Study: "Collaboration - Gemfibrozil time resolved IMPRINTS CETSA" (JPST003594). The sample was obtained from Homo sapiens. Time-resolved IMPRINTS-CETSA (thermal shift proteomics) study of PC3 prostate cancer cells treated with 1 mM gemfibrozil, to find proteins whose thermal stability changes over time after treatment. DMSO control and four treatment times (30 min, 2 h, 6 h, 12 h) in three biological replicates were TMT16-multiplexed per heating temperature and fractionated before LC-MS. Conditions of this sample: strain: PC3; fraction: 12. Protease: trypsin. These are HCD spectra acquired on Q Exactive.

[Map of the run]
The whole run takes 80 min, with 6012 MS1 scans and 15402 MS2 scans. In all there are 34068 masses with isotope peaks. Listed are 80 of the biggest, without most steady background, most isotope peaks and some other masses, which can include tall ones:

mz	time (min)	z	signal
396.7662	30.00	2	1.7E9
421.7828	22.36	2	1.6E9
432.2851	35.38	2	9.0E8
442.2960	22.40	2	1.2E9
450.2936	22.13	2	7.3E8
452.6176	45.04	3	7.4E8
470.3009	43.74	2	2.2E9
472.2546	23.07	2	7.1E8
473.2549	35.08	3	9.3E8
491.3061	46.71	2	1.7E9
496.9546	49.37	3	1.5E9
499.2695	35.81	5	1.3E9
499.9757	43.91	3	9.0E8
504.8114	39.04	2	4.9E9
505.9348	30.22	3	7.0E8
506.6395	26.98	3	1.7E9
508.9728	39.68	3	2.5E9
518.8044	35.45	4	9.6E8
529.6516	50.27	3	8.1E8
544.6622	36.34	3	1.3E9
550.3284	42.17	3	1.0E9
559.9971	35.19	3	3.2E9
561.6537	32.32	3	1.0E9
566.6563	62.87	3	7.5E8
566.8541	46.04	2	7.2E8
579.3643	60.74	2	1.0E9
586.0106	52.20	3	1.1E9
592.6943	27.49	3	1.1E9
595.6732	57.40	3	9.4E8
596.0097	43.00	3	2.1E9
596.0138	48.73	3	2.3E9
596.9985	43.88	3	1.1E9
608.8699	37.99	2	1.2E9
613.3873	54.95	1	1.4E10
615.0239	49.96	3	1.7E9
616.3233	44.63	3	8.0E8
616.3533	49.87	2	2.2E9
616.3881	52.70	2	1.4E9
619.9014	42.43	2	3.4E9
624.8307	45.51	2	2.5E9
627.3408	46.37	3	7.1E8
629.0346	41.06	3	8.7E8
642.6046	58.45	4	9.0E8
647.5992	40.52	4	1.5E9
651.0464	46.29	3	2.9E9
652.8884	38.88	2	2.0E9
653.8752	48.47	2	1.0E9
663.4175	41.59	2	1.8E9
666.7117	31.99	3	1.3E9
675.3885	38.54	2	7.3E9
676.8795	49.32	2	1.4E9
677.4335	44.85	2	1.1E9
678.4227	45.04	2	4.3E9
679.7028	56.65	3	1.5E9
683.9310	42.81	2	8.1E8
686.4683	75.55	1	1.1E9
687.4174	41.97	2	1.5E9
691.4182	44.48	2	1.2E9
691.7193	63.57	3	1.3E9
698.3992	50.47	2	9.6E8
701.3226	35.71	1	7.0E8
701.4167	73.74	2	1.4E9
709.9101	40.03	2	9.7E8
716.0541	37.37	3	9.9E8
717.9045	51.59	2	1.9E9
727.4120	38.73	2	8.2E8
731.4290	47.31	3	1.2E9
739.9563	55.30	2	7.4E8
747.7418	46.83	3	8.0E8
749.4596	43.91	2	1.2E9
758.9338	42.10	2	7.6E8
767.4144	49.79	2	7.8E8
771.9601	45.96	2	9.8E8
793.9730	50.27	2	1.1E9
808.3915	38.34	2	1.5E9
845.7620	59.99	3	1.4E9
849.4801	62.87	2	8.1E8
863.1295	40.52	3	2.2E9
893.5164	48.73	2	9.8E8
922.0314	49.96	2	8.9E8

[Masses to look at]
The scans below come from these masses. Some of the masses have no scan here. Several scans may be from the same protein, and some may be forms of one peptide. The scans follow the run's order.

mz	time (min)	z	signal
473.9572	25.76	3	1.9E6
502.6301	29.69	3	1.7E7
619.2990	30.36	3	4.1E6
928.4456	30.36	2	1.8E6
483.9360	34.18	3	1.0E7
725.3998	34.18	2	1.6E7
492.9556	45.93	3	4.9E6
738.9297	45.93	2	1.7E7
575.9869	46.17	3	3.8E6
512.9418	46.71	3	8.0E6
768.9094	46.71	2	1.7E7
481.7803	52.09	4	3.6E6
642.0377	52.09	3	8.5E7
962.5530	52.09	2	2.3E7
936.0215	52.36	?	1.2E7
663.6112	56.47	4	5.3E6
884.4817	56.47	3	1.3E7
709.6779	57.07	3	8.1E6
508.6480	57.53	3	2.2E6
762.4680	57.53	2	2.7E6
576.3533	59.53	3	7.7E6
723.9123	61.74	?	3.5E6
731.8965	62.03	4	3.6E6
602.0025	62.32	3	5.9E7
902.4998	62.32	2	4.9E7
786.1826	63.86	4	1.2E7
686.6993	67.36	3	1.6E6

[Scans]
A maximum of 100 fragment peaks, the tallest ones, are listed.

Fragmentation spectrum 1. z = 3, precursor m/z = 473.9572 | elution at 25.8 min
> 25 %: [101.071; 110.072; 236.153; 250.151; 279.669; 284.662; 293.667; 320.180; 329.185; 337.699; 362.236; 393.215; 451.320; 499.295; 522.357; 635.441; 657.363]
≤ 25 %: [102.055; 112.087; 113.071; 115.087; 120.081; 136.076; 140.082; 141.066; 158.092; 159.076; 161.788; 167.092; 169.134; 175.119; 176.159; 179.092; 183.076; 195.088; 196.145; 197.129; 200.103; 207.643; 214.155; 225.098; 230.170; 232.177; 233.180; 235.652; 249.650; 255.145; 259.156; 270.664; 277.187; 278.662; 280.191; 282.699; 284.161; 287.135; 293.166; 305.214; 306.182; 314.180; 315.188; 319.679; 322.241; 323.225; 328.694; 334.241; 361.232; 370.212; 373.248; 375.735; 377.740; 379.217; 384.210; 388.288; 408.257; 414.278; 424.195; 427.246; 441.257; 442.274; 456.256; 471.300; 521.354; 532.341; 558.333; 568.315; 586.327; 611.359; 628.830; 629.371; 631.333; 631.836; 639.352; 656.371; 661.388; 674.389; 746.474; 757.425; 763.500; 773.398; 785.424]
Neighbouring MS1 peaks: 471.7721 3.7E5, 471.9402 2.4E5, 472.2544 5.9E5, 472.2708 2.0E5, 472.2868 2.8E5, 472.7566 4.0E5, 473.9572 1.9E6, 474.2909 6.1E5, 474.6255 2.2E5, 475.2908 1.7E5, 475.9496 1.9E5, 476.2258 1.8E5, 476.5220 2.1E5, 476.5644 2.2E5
Fragment ions:
101.071 imm. Q
110.072 imm. H
141.066 SA-H2O internal
159.076 SA internal
200.103 AQ internal
225.098 HS internal
250.151 b2 2+
284.662 b3-H2O 2+
287.135 SAQ internal
293.667 b3 2+
305.214 cleaved tag
320.180 b4-H2O 2+
329.185 b4 2+
334.241 a1
362.236 b1
384.210 b5-H2O 2+
393.215 b5 2+
424.195 HSAQ internal
451.320 y1
471.300 a2
499.295 b2
522.357 y2
558.333 a3
568.315 b3-H2O
586.327 b3
629.371 a4
635.441 y3
639.352 b4-H2O
657.363 b4
746.474 y4-NH3
757.425 a5
763.500 y4
785.424 b5
Hits: {"[TMTpro]-GHSAQIAK[TMTpro]": "very high"}
Protein: Kinesin-1 heavy chain (KIF5B, P33176) (or a close relative)

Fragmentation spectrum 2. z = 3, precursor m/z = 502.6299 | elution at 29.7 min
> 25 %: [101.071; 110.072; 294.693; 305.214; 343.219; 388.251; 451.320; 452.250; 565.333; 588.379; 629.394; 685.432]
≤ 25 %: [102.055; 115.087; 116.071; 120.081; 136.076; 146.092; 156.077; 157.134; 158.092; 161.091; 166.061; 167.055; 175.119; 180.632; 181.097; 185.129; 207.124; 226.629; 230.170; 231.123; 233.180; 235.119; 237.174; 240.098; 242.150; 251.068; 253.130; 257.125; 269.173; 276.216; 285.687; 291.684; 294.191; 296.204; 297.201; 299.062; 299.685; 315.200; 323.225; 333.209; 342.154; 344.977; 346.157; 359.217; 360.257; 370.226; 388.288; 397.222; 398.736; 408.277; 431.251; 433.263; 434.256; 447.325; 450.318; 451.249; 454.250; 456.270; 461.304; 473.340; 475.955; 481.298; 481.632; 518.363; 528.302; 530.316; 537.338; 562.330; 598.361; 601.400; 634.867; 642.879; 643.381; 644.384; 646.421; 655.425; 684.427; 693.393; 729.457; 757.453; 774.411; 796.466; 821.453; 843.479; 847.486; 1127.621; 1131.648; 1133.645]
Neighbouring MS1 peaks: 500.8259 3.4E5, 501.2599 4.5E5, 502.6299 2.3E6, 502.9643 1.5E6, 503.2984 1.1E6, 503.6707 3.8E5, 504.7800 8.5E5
Fragment ions:
101.071 imm. Q
110.072 imm. H
294.693 y2 2+
305.214 cleaved tag
343.219 y3 2+
398.736 y4-NH3 2+
451.320 y1
452.250 b1
481.298 parent-CH4SO 3+
481.632 parent-CH4SO 3+ iso1
537.338 a2
565.333 b2
588.379 y2
629.394 b3-CH4SO
685.432 y3
693.393 b3
757.453 b4-CH4SO
796.466 y4-NH3
821.453 b4
Hits: {"[TMTpro]-M[Oxidation]IQQPHK[TMTpro]": "very high"}
Protein: Adenosine kinase (ADK, P55263)

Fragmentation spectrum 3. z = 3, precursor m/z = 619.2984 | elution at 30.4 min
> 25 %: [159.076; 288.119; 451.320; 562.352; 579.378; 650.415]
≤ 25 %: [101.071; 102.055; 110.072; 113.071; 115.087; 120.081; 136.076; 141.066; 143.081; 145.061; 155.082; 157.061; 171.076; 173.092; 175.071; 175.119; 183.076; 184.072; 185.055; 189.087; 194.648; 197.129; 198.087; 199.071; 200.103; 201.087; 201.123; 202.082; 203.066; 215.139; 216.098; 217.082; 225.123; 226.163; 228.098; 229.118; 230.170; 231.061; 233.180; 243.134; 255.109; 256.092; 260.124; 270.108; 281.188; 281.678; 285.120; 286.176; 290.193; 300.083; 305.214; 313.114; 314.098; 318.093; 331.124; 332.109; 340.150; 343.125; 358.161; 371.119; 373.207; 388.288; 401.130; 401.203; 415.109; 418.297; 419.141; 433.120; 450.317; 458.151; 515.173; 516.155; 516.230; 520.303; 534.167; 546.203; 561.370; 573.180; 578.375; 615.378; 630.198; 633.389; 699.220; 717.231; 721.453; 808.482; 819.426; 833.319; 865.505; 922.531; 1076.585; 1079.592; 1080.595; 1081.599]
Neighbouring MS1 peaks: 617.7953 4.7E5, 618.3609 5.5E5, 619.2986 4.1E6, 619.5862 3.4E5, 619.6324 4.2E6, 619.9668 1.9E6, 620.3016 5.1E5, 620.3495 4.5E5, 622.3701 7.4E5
Fragment ions:
101.071 imm. Q
102.055 imm. E
115.087 AA-CO internal
141.066 b2-H2O
143.081 AA internal
145.061 GS internal
159.076 b2
173.092 AE-CO internal
175.071 DS-CO internal
183.076 AE-H2O internal
184.072 GGS-H2O internal
185.055 DS-H2O internal
189.087 DT-CO internal
198.087 TGG-H2O internal
199.071 DT-H2O internal
200.103 AQ internal
201.087 AE internal
201.123 ID-CO internal
202.082 GGS internal
203.066 DS internal
215.139 EI-CO internal
216.098 TGG internal
217.082 DT internal
225.123 EI-H2O internal
226.163 y1 2+
229.118 ID internal
231.061 DD internal
243.134 EI internal
260.124 a3
270.108 b3-H2O
281.678 y2-NH3 2+
288.119 b3
290.193 y2 2+
300.083 DSD-H2O internal
305.214 cleaved tag
314.098 DDT-H2O internal
318.093 DSD internal
331.124 DTGG internal
332.109 DDT internal
340.150 EID-H2O internal
358.161 EID internal
373.207 a4
401.203 b4
419.141 SDDT internal
433.120 DSDD internal
451.320 y1
516.230 b5
561.370 y2-H2O
562.352 y2-NH3
579.378 y2
633.389 y3-NH3
650.415 y3
721.453 y4
808.482 y5
833.319 b8
865.505 y6
922.531 y7
Hits: {"SAEIDSDDTGGSAAQK[TMTpro]": "very high"}
Protein: Kinesin-1 heavy chain (KIF5B, P33176)

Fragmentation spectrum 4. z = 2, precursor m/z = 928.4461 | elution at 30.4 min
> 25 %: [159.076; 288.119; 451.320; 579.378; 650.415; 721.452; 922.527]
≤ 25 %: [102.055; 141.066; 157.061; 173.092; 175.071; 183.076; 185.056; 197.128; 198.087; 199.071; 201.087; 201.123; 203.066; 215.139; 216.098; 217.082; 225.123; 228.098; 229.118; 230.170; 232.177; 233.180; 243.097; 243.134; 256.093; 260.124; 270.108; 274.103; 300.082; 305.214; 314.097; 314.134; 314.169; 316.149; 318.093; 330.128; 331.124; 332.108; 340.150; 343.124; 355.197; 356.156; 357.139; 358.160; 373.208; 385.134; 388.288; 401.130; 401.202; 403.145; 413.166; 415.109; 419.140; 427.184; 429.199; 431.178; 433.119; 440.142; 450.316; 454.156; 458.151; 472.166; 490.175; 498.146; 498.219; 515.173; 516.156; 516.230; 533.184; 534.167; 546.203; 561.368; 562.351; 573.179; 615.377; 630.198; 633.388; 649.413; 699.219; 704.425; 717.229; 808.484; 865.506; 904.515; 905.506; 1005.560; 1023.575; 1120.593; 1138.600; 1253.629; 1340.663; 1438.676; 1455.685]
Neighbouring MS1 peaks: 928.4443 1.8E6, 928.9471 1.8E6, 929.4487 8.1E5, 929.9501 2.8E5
Same neutral mass as scan 3, at another charge and at about the same time. The peaks in common include that scan's b5, y1, y2, y3, y4, y5, y6 and y7.
Fragment ions:
102.055 imm. E
141.066 b2-H2O
159.076 b2
173.092 AE-CO internal
175.071 DS-CO internal
183.076 AE-H2O internal
185.056 DS-H2O internal
198.087 TGG-H2O internal
199.071 DT-H2O internal
201.087 AE internal
201.123 ID-CO internal
203.066 DS internal
215.139 EI-CO internal
216.098 TGG internal
217.082 DT internal
225.123 EI-H2O internal
229.118 ID internal
243.134 EI internal
256.093 DTG-H2O internal
260.124 a3
270.108 b3-H2O
274.103 DTG internal
288.119 b3
300.082 DSD-H2O internal
305.214 cleaved tag
314.097 DDT-H2O internal
314.169 AEI internal
316.149 IDS internal
318.093 DSD internal
331.124 DTGG internal
332.108 DDT internal
340.150 EID-H2O internal
358.160 EID internal
373.208 a4
401.202 b4
419.140 SDDT internal
429.199 AEID internal
431.178 IDSD internal
433.119 DSDD internal
451.320 y1
498.219 b5-H2O
516.230 b5
561.368 y2-H2O
562.351 y2-NH3
579.378 y2
633.388 y3-NH3
650.415 y3
704.425 y4-NH3
721.452 y4
808.484 y5
865.506 y6
904.515 y7-H2O
905.506 y7-NH3
922.527 y7
1005.560 y8-H2O
1023.575 y8
1120.593 y9-H2O
1138.600 y9
1253.629 y10
1340.663 y11
1455.685 y12
Hits: {"SAEIDSDDTGGSAAQK[TMTpro]": "very high"}
Protein: Kinesin-1 heavy chain (KIF5B, P33176)

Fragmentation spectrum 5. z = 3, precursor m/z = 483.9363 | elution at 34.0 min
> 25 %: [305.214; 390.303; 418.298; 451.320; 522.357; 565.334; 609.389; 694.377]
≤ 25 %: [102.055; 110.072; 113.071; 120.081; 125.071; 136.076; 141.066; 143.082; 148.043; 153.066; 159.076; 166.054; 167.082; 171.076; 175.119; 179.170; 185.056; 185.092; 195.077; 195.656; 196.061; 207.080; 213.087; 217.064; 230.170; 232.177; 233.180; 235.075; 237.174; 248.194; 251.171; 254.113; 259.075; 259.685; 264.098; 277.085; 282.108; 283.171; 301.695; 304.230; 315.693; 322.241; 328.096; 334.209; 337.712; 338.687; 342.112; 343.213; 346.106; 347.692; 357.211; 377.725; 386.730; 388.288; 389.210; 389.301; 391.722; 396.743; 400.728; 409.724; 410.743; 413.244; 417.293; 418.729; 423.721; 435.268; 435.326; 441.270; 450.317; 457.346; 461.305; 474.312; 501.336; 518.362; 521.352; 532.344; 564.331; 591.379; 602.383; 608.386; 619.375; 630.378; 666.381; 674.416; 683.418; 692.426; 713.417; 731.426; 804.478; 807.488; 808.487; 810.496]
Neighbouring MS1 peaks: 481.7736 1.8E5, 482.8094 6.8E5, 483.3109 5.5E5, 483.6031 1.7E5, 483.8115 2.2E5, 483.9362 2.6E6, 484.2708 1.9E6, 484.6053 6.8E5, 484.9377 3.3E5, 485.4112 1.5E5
Fragment ions:
102.055 imm. E
141.066 SA-H2O internal
159.076 SA internal
207.080 M[Oxidation]S-CO internal
217.064 M[Oxidation]S-H2O internal
235.075 M[Oxidation]S internal
259.075 M[Oxidation]E-H2O internal
277.085 M[Oxidation]E internal
305.214 cleaved tag
390.303 a1
418.298 b1
451.320 y1
501.336 b2-CH4SO
522.357 y2
565.334 b2
591.379 y3-H2O
609.389 y3
630.378 b3-CH4SO
666.381 a3
692.426 y4-CH4SO
694.377 b3
Hits: {"[TMTpro]-IM[Oxidation]EM[Oxidation]SAK[TMTpro]": "very high"}
Protein: 4-trimethylaminobutyraldehyde dehydrogenase (ALDH9A1, P49189)

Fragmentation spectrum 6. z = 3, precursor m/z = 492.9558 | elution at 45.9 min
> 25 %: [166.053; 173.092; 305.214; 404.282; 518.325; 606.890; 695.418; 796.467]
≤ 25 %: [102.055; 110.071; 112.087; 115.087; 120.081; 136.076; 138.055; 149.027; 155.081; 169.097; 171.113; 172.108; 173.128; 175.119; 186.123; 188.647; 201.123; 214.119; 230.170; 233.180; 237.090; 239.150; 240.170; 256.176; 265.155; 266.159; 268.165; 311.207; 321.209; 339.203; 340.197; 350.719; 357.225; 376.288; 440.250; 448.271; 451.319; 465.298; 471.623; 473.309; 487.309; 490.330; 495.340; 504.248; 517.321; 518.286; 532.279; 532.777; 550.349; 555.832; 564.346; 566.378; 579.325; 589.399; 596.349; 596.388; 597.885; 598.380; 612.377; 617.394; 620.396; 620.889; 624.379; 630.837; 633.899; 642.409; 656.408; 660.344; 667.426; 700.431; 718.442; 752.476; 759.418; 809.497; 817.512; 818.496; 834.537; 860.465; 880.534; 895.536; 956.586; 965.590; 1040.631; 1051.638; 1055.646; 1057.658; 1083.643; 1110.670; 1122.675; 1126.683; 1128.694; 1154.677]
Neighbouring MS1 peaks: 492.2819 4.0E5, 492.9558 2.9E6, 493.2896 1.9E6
Fragment ions:
102.055 y1-CH4SO
112.087 imm. R-NH3
155.081 PG internal
166.053 y1
171.113 GL internal
173.092 y2-CH4SO
173.128 VT-CO internal
186.123 NV-CO internal
201.123 VT internal
214.119 NV internal
237.090 y2
256.176 VR internal
268.165 PGL internal
305.214 cleaved tag
339.203 PGLA internal
357.225 TVR internal
376.288 a1
404.282 b1
440.250 y5-CH4SO
471.623 parent-CH4SO 3+
487.309 b6 2+
490.330 a2
504.248 y5
518.325 b2
555.832 b8-NH3 2+
564.346 b8 2+
589.399 a3
596.349 y6-CH4SO
612.377 b9-NH3 2+
617.394 b3
620.889 b9 2+
656.408 b10 2+
660.344 y6
695.418 y7-CH4SO
700.431 b4-H2O
718.442 b4
759.418 y7
796.467 y8-CH4SO
817.512 b5
860.465 y8
895.536 y9-CH4SO
956.586 b6-NH3
Hits: {"[TMTpro]-VNVTVRPGLAM[Oxidation]": "very high"}
Protein: D-dopachrome decarboxylase (DDT, P30046) (or a close relative)

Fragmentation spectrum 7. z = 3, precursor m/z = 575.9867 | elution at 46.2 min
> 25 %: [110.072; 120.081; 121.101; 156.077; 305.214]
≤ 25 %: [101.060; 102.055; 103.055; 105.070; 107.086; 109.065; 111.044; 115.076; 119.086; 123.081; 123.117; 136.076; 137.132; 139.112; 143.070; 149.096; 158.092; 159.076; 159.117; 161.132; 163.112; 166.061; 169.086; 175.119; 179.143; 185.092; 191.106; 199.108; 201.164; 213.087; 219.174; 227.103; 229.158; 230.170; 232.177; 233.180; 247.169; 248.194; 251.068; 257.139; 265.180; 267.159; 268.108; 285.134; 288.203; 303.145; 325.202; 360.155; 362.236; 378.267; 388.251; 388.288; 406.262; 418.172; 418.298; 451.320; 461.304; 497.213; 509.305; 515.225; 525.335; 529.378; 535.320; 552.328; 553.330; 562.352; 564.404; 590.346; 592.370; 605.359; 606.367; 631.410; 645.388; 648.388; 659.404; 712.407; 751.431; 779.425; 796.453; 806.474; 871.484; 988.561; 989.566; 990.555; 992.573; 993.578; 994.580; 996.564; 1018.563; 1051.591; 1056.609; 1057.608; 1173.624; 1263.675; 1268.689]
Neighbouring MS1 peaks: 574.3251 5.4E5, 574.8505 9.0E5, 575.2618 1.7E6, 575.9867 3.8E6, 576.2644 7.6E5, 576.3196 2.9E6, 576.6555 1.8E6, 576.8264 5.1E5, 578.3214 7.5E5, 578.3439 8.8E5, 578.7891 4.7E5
Fragment ions:
102.055 imm. E
110.072 imm. H
120.081 imm. F
156.077 y1
185.092 PD-CO internal
199.108 PE-CO internal
213.087 PD internal
227.103 PE internal
285.134 y2-H2O
303.145 y2
305.214 cleaved tag
360.155 PDF internal
378.267 a1
406.262 b1
418.172 y3
497.213 y4-H2O
515.225 y4
525.335 a2
535.320 b2-H2O
553.330 b2
562.352 EK[TMTpro] internal
606.367 b5 2+
645.388 K[TMTpro]PD internal
659.404 PEK[TMTpro] internal
712.407 b7 2+
751.431 a4
779.425 b4
806.474 FPEK[TMTpro] internal
871.484 PEK[TMTpro]PD internal
1173.624 y7
Hits: {"[TMTpro]-TFPEK[TMTpro]PDFH": "very high"}
Protein: Adenosine kinase (ADK, P55263)

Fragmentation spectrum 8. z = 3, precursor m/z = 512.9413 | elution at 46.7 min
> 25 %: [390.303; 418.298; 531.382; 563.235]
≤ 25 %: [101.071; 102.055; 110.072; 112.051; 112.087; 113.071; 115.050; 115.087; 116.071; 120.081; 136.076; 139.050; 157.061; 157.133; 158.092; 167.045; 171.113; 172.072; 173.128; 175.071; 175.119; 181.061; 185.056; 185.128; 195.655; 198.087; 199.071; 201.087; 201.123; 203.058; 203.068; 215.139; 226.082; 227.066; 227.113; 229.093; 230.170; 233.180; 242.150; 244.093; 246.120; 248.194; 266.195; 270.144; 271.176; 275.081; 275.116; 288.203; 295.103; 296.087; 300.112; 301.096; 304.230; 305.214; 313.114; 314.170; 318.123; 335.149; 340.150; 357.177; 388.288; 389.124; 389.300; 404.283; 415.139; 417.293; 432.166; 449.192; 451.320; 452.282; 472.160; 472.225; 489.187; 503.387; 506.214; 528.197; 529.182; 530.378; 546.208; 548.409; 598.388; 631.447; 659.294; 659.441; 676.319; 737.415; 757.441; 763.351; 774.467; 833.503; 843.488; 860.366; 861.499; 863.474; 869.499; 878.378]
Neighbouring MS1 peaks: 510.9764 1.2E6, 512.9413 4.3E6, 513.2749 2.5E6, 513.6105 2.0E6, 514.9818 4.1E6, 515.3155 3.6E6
Fragment ions:
101.071 imm. Q
112.087 imm. R-NH3
115.050 GG internal
158.092 y1-NH3
171.113 LG internal
172.072 GN internal
173.128 SL-CO internal
175.071 DS-CO internal
175.119 y1
185.056 DS-H2O internal
201.123 SL internal
203.068 DS internal
229.093 GGN internal
242.150 LQ internal
244.093 QD internal
275.081 NC[Carbamidomethyl] internal
305.214 cleaved tag
318.123 y2-NH3
335.149 y2
357.177 LQD internal
389.124 GGNC[Carbamidomethyl] internal
390.303 a1
418.298 b1
432.166 y3-NH3
449.192 y3
489.187 y4-NH3
503.387 a2
506.214 y4
531.382 b2
546.208 y5-NH3
563.235 y5
631.447 a3
659.294 y6-NH3
659.441 b3
676.319 y6
757.441 b4-NH3
763.351 y7
774.467 b4
833.503 a5
843.488 b5-H2O
860.366 y8-H2O
861.499 b5
878.378 y8
Hits: {"[TMTpro]-ILQDSLGGNC[Carbamidomethyl]R": "very high"}
Protein: Kinesin-1 heavy chain (KIF5B, P33176) (or a close relative)

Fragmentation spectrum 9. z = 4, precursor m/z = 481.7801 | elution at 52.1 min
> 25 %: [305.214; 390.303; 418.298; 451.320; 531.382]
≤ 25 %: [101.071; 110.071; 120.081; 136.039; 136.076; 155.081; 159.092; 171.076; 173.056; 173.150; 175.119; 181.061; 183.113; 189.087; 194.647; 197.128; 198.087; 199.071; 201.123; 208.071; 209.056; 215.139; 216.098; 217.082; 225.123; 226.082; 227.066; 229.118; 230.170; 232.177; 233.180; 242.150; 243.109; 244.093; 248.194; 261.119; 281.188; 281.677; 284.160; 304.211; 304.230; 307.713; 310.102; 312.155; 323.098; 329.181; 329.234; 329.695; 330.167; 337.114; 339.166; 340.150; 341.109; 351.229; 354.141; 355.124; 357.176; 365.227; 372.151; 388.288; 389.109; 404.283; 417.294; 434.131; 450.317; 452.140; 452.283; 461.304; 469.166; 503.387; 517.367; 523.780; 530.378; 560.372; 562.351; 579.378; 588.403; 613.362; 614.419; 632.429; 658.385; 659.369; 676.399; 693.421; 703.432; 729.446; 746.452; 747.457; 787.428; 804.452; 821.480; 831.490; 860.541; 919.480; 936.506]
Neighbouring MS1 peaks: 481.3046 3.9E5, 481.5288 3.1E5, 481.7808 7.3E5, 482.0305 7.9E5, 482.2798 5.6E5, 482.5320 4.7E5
Fragment ions:
101.071 imm. Q
189.087 TD-CO internal
197.128 IT-H2O internal
199.071 TD-H2O internal
201.123 DL-CO internal
215.139 IT internal
216.098 QD-CO internal
217.082 TD internal
229.118 DL internal
242.150 LQ internal
243.109 QN internal
244.093 QD internal
281.677 y2-NH3 2+
305.214 cleaved tag
312.155 ITD-H2O internal
330.167 ITD internal
357.176 DLQ internal
372.151 QDQ internal
390.303 a1
418.298 b1
451.320 y1
503.387 a2
523.780 y6-H2O 2+
531.382 b2
562.351 y2-NH3
579.378 y2
614.419 b3-H2O
632.429 b3
676.399 y3-NH3
693.421 y3
729.446 b4-H2O
747.457 b4
804.452 y4-NH3
821.480 y4
860.541 b5
919.480 y5-NH3
936.506 y5
Hits: {"[TMTpro]-LITDLQDQNQK[TMTpro]": "very high"}
Protein: Kinesin-1 heavy chain (KIF5B, P33176)

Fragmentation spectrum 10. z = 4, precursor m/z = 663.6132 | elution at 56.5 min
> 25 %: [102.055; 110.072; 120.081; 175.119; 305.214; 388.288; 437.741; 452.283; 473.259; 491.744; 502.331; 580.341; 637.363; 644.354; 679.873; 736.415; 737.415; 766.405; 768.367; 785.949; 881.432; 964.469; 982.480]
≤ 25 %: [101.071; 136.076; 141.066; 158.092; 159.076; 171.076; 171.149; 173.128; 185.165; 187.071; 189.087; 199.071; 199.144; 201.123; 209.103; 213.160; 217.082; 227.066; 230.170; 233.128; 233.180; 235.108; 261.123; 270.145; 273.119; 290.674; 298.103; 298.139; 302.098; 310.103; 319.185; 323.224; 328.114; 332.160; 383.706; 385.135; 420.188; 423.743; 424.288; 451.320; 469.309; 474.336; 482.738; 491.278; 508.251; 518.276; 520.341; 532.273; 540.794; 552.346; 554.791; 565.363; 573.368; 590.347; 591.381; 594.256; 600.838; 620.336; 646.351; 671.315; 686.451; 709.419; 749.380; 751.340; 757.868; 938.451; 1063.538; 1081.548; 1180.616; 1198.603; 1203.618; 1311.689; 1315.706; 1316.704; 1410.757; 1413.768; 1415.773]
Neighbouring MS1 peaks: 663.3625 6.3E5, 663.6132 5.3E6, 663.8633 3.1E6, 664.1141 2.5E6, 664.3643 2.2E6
Fragment ions:
101.071 imm. Q
102.055 imm. E
120.081 imm. F
136.076 imm. Y
141.066 AS-H2O internal
158.092 y1-NH3
159.076 AS internal
171.149 VV-CO internal
173.128 TV-CO internal
175.119 y1
185.165 VI-CO internal
187.071 GE internal
189.087 DT-CO internal
199.071 DT-H2O internal
199.144 VV internal
201.123 TV internal
213.160 VI internal
217.082 DT internal
233.128 PY-CO internal
235.108 YA internal
261.123 PY internal
273.119 y2-NH3
302.098 GED internal
305.214 cleaved tag
332.160 PYA internal
420.188 y3-NH3
424.288 a1
452.283 b1
491.278 y10 3+
502.331 SK[TMTpro]-H2O internal
508.251 y4
520.341 SK[TMTpro] internal
552.346 a2
573.368 ASK[TMTpro]-H2O internal
580.341 b2
591.381 ASK[TMTpro] internal
594.256 PYAFD internal
600.838 y7 2+
620.336 b3-NH3
637.363 b3
644.354 y8 2+
671.315 y5
679.873 y9 2+
736.415 y10 2+
749.380 b4-NH3
751.340 y6-NH3
766.405 b4
768.367 y6
785.949 y11 2+
881.432 b5
964.469 b6-H2O
982.480 b6
1063.538 b7-H2O
1081.548 b7
1180.616 b8
Hits: {"[TMTpro]-FQGEDTVVIASK[TMTpro]PYAFDR": "very high"}
Protein: Kinesin-1 heavy chain (KIF5B, P33176)

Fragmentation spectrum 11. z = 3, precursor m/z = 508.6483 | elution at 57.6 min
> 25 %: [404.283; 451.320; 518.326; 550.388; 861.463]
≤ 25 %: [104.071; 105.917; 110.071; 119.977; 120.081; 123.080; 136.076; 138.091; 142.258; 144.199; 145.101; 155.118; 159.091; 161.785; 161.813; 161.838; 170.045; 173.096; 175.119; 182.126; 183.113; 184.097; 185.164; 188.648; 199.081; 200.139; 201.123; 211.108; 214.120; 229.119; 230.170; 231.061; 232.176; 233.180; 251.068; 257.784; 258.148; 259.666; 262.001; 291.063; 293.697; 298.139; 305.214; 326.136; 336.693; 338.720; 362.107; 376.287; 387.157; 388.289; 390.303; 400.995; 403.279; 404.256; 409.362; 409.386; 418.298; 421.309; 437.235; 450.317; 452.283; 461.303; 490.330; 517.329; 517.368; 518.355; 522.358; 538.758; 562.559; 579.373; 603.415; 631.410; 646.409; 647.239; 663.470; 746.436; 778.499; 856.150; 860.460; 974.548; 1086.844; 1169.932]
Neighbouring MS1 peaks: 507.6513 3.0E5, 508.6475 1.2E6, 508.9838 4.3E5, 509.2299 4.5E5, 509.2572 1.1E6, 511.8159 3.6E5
Fragment ions:
201.123 ID-CO internal
229.119 ID internal
231.061 DD internal
305.214 cleaved tag
376.287 a1
404.283 b1
451.320 y1
490.330 a2
518.326 b2
550.388 y2
603.415 a3
631.410 b3
663.470 y3
746.436 b4
778.499 y4
861.463 b5
974.548 b6
Hits: {"[TMTpro]-VNIDDLVK[TMTpro]": "very high"}
Protein: Mitochondrial proton/calcium exchanger protein (LETM1, O95202)

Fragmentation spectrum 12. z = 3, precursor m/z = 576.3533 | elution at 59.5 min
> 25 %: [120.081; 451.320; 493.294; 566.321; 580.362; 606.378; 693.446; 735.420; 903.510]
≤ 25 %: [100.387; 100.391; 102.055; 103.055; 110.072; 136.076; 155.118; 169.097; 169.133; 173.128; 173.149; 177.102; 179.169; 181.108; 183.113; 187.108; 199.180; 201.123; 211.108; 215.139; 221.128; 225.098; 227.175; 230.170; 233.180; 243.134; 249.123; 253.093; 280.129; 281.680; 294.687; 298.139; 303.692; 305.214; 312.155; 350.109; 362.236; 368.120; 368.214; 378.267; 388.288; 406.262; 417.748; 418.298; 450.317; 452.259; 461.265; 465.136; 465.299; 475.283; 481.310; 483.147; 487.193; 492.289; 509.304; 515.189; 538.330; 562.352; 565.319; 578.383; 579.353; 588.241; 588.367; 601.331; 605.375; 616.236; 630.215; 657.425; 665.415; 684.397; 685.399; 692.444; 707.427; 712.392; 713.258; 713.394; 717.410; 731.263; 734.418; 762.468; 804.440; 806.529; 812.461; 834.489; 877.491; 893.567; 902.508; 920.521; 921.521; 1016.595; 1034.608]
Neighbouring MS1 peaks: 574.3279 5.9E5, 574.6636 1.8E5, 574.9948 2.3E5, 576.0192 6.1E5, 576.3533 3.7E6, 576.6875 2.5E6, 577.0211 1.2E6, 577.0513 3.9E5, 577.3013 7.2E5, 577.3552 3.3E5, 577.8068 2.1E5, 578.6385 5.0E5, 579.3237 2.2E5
Fragment ions:
102.055 imm. E
169.097 VS-H2O internal
173.128 SL-CO internal
183.113 SL-H2O internal
187.108 VS internal
199.180 LL-CO internal
201.123 SL internal
215.139 LE-CO internal
227.175 LL internal
243.134 LE internal
281.680 y2-H2O 2+
305.214 cleaved tag
378.267 a1
406.262 b1
451.320 y1
465.299 a2
475.283 b2-H2O
493.294 b2
562.352 y2-H2O
578.383 a3
580.362 y2
588.367 b3-H2O
606.378 b3
693.446 y3
707.427 a4
717.410 b4-H2O
735.420 b4
806.529 y4
834.489 b5
893.567 y5
903.510 b6-H2O
921.521 b6
1016.595 b7-H2O
1034.608 b7
Hits: {"[TMTpro]-TSLEVSLLEK[TMTpro]": "very high"}
Protein: Proteasome assembly chaperone 1 (PSMG1, O95456)

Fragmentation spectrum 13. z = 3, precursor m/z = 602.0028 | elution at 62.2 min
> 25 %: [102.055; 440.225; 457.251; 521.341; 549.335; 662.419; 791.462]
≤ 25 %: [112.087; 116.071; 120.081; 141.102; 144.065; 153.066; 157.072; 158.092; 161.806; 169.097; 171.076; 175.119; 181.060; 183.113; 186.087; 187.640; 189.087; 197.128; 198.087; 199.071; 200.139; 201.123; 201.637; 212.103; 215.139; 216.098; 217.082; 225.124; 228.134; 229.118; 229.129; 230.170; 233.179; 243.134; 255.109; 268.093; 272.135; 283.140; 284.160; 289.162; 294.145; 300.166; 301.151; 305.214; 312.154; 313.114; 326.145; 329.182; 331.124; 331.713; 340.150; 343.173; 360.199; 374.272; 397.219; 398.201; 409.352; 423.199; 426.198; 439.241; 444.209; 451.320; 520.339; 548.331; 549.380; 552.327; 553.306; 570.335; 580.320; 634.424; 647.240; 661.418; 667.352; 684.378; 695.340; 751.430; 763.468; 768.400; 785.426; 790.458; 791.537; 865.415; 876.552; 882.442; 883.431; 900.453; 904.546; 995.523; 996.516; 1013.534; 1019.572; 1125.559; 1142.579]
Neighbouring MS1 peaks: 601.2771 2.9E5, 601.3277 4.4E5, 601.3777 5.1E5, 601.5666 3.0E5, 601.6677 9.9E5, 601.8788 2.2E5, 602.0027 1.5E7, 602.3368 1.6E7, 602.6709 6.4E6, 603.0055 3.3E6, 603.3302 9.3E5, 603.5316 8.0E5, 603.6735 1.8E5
Fragment ions:
102.055 imm. E
112.087 imm. R-NH3
120.081 imm. F
141.102 PA-CO internal
158.092 y1-NH3
169.097 PA internal
175.119 y1
186.087 AN internal
189.087 DT-CO internal
198.087 TN-H2O internal
199.071 DT-H2O internal
200.139 NL-CO internal
201.123 LD-CO internal
215.139 LE-CO internal
216.098 TN internal
217.082 DT internal
225.124 LE-H2O internal
228.134 NL internal
229.118 LD internal
229.129 y4 2+
243.134 LE internal
272.135 y2-NH3
283.140 PAN internal
289.162 y2
305.214 cleaved tag
313.114 DTN-H2O internal
329.182 TNL internal
331.124 DTN internal
343.173 y3-NH3
360.199 y3
374.272 a1
439.241 y4-H2O
440.225 y4-NH3
444.209 LDTN internal
457.251 y4
521.341 a2
549.335 b2
553.306 y5-NH3
570.335 y5
634.424 a3
662.419 b3
667.352 y6-NH3
684.378 y6
763.468 a4
768.400 y7-NH3
785.426 y7
791.462 b4
876.552 a5
882.442 y8-H2O
883.431 y8-NH3
900.453 y8
904.546 b5
995.523 y9-H2O
996.516 y9-NH3
1013.534 y9
1019.572 b6
1125.559 y10-NH3
1142.579 y10
Hits: {"[TMTpro]-PFLELDTNLPANR": "very high"}
Protein: D-dopachrome decarboxylase (DDT, P30046) (or a close relative)

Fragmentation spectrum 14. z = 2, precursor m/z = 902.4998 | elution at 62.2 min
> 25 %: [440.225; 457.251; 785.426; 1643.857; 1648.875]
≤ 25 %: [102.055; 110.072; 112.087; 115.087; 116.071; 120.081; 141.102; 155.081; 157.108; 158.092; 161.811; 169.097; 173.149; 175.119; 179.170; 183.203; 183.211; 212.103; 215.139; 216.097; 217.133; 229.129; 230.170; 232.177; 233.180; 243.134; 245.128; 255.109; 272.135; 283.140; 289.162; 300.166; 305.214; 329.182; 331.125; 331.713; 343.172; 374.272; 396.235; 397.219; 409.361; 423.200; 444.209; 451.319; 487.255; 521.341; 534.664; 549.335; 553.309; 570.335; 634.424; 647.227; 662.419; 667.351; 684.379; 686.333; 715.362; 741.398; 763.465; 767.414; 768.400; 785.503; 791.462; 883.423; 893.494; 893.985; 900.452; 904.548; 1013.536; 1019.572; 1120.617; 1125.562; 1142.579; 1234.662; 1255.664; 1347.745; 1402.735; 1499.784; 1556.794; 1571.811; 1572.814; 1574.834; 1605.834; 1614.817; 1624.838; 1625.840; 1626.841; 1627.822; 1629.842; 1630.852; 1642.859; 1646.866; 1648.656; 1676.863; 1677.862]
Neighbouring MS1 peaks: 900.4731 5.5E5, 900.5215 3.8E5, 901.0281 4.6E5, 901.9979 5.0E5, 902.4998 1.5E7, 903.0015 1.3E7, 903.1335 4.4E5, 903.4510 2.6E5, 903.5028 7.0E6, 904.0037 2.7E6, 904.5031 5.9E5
Same neutral mass as scan 13, at another charge and at about the same time. Recurring here: scan 13's y2, y4, y5, y6, y7, y8, y9 and y10.
Fragment ions:
102.055 imm. E
112.087 imm. R-NH3
120.081 imm. F
141.102 PA-CO internal
157.108 y1-H2O
158.092 y1-NH3
169.097 PA internal
175.119 y1
215.139 LE-CO internal
216.097 TN internal
243.134 LE internal
272.135 y2-NH3
283.140 PAN internal
289.162 y2
305.214 cleaved tag
329.182 TNL internal
331.125 DTN internal
343.172 y3-NH3
374.272 a1
440.225 y4-NH3
444.209 LDTN internal
457.251 y4
521.341 a2
549.335 b2
553.309 y5-NH3
570.335 y5
634.424 a3
662.419 b3
667.351 y6-NH3
684.379 y6
763.465 a4
767.414 y7-H2O
768.400 y7-NH3
785.426 y7
791.462 b4
883.423 y8-NH3
893.494 parent-H2O 2+
893.985 parent-NH3 2+
900.452 y8
904.548 b5
1013.536 y9
1019.572 b6
1120.617 b7
1125.562 y10-NH3
1142.579 y10
1234.662 b8
1255.664 y11
1347.745 b9
1402.735 y12
Hits: {"[TMTpro]-PFLELDTNLPANR": "very high"}
Protein: D-dopachrome decarboxylase (DDT, P30046) (or a close relative)

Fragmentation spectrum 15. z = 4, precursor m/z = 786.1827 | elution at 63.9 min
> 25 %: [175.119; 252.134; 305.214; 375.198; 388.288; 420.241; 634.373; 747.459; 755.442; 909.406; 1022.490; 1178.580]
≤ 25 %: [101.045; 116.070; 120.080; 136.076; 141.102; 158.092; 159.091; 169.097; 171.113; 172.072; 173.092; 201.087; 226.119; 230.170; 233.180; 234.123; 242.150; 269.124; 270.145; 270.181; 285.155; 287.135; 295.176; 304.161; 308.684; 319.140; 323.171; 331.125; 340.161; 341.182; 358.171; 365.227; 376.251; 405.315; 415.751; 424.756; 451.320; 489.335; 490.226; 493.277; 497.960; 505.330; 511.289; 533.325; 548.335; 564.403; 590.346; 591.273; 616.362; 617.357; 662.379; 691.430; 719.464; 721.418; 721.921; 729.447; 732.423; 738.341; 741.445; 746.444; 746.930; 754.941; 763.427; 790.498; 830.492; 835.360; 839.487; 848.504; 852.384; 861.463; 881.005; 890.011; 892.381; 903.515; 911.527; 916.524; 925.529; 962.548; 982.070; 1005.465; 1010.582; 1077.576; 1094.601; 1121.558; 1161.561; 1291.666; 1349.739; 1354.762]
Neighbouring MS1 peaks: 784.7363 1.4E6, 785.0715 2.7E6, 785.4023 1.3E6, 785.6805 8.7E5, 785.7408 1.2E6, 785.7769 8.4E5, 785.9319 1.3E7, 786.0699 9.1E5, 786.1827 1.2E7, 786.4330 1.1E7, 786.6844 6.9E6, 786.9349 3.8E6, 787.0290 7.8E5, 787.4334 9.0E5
Fragment ions:
120.080 imm. F
141.102 PA-CO internal
158.092 y1-NH3
169.097 PA internal
171.113 IG internal
172.072 GN internal
173.092 AT internal
175.119 y1
201.087 AE internal
242.150 AIG internal
252.134 PAT-H2O internal
270.145 PAT internal
270.181 IGV internal
285.155 IGN internal
287.135 y2-NH3
304.161 y2
305.214 cleaved tag
319.140 GNF internal
331.125 TND internal
341.182 PATA internal
358.171 y3-NH3
375.198 y3
420.241 b1
490.226 y4
505.330 a2
511.289 PATAIG internal
533.325 b2
548.335 DK[TMTpro] internal
591.273 y5
616.362 b3-H2O
634.373 b3
662.379 NDK[TMTpro] internal
719.464 a4
729.447 b4-H2O
738.341 y6
746.930 b8-NH3 2+
747.459 b4
755.442 b8 2+
763.427 TNDK[TMTpro] internal
830.492 b5-H2O
835.360 y7-NH3
839.487 b10 2+
848.504 b5
852.384 y7
881.005 b11-H2O 2+
890.011 b11 2+
892.381 y8-NH3
909.406 y8
916.524 b12-H2O 2+
925.529 b12 2+
962.548 b6
982.070 b13 2+
1005.465 y9-NH3
1010.582 b14 2+
1022.490 y9
1077.576 b7
1121.558 y10
1161.561 y11-NH3
1178.580 y11
1291.666 y12
Hits: {"[TMTpro]-DITLTNDK[TMTpro]PATAIGVIGNFTDAER selected as M+1": "very high"}
Protein: Kinesin-1 heavy chain (KIF5B, P33176)

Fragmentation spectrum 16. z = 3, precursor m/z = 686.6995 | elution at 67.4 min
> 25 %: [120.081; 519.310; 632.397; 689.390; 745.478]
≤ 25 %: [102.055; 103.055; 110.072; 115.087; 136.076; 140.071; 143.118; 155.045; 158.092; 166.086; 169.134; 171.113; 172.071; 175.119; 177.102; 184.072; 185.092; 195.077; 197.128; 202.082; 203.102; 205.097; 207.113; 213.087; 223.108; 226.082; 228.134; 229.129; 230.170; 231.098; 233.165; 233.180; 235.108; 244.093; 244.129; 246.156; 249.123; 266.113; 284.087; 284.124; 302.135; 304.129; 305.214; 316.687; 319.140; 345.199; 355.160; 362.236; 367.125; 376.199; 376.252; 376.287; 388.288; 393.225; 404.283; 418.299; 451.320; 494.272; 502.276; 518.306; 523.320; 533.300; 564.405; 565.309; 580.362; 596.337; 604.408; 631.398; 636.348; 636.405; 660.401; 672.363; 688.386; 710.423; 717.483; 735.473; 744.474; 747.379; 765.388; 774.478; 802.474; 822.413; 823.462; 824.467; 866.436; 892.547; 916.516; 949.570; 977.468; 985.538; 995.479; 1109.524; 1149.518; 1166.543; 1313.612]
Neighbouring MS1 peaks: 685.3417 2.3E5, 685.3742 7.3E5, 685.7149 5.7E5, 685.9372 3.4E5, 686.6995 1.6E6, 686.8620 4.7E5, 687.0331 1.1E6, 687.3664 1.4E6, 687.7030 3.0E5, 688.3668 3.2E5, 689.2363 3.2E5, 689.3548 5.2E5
Fragment ions:
102.055 imm. E
120.081 imm. F
158.092 y1-NH3
172.071 GN internal
175.119 y1
177.102 FG-CO internal
203.102 ET-CO internal
205.097 FG internal
213.087 ET-H2O internal
226.082 NE-H2O internal
229.129 y2-NH3
231.098 ET internal
244.093 NE internal
244.129 AAT internal
246.156 y2
249.123 TF internal
284.124 TEA-H2O internal
302.135 TEA internal
305.214 cleaved tag
319.140 FGN internal
376.199 y3-NH3
376.287 a1
393.225 y3
404.283 b1
494.272 y4
519.310 b2
565.309 y5
632.397 b3
636.348 y6
717.483 a4
745.478 b4
747.379 y7-H2O
765.388 y7
866.436 y8
892.547 b5
949.570 b6
977.468 y9-H2O
995.479 y9
1109.524 y10
1149.518 y11-NH3
1166.543 y11
1313.612 y12
Hits: {"[TMTpro]-VDILFGNETEAATFAR": "very high"}
Protein: Adenosine kinase (ADK, P55263)

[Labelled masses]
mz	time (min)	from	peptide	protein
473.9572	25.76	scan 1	[TMTpro]-GHSAQIAK[TMTpro]	KIF5B (or a close relative)
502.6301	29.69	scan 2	[TMTpro]-M[Oxidation]IQQPHK[TMTpro]	ADK
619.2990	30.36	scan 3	SAEIDSDDTGGSAAQK[TMTpro]	KIF5B
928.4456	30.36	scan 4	SAEIDSDDTGGSAAQK[TMTpro]	KIF5B
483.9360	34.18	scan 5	[TMTpro]-IM[Oxidation]EM[Oxidation]SAK[TMTpro]	ALDH9A1
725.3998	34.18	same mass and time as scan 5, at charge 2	[TMTpro]-IM[Oxidation]EM[Oxidation]SAK[TMTpro]	ALDH9A1
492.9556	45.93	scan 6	[TMTpro]-VNVTVRPGLAM[Oxidation]	DDT (or a close relative)
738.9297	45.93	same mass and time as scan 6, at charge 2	[TMTpro]-VNVTVRPGLAM[Oxidation]	DDT (or a close relative)
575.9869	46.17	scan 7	[TMTpro]-TFPEK[TMTpro]PDFH	ADK
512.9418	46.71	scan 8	[TMTpro]-ILQDSLGGNC[Carbamidomethyl]R	KIF5B (or a close relative)
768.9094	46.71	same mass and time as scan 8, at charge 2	[TMTpro]-ILQDSLGGNC[Carbamidomethyl]R	KIF5B (or a close relative)
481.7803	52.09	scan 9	[TMTpro]-LITDLQDQNQK[TMTpro]	KIF5B
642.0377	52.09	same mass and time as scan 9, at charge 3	[TMTpro]-LITDLQDQNQK[TMTpro]	KIF5B
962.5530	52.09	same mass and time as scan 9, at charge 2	[TMTpro]-LITDLQDQNQK[TMTpro]	KIF5B
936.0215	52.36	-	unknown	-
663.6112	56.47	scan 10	[TMTpro]-FQGEDTVVIASK[TMTpro]PYAFDR	KIF5B
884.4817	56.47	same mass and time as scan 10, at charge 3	[TMTpro]-FQGEDTVVIASK[TMTpro]PYAFDR	KIF5B
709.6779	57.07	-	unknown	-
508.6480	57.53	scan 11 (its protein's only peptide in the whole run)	[TMTpro]-VNIDDLVK[TMTpro]	LETM1 (rests on one peptide)
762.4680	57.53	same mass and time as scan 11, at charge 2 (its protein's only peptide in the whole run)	[TMTpro]-VNIDDLVK[TMTpro]	LETM1 (rests on one peptide)
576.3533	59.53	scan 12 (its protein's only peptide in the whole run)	[TMTpro]-TSLEVSLLEK[TMTpro]	PSMG1 (rests on one peptide)
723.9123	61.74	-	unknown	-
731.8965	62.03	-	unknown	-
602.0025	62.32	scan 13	[TMTpro]-PFLELDTNLPANR	DDT (or a close relative)
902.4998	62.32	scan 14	[TMTpro]-PFLELDTNLPANR	DDT (or a close relative)
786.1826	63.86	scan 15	[TMTpro]-DITLTNDK[TMTpro]PATAIGVIGNFTDAER selected as M+1	KIF5B
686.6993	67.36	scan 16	[TMTpro]-VDILFGNETEAATFAR	ADK

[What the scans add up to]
- Scans 1, 3, 4, 8, 9, 10 and 15: 6 peptides of Kinesin-1 heavy chain (KIF5B, P33176). These scans cover residues 33-50, 285-295, 395-418, 729-739, 814-829 and 915-922 of its 963 residues. 2 of the peptides could also come from a close relative.
- Scans 2, 7 and 16: 3 peptides of Adenosine kinase (ADK, P55263). These scans cover residues 93-99, 234-249 and 354-362 of its 362 residues.
- Scans 6, 13 and 14: 2 peptides of D-dopachrome decarboxylase (DDT, P30046). These scans cover residues 2-14 and 38-48 of its 118 residues. Each could also come from a close relative.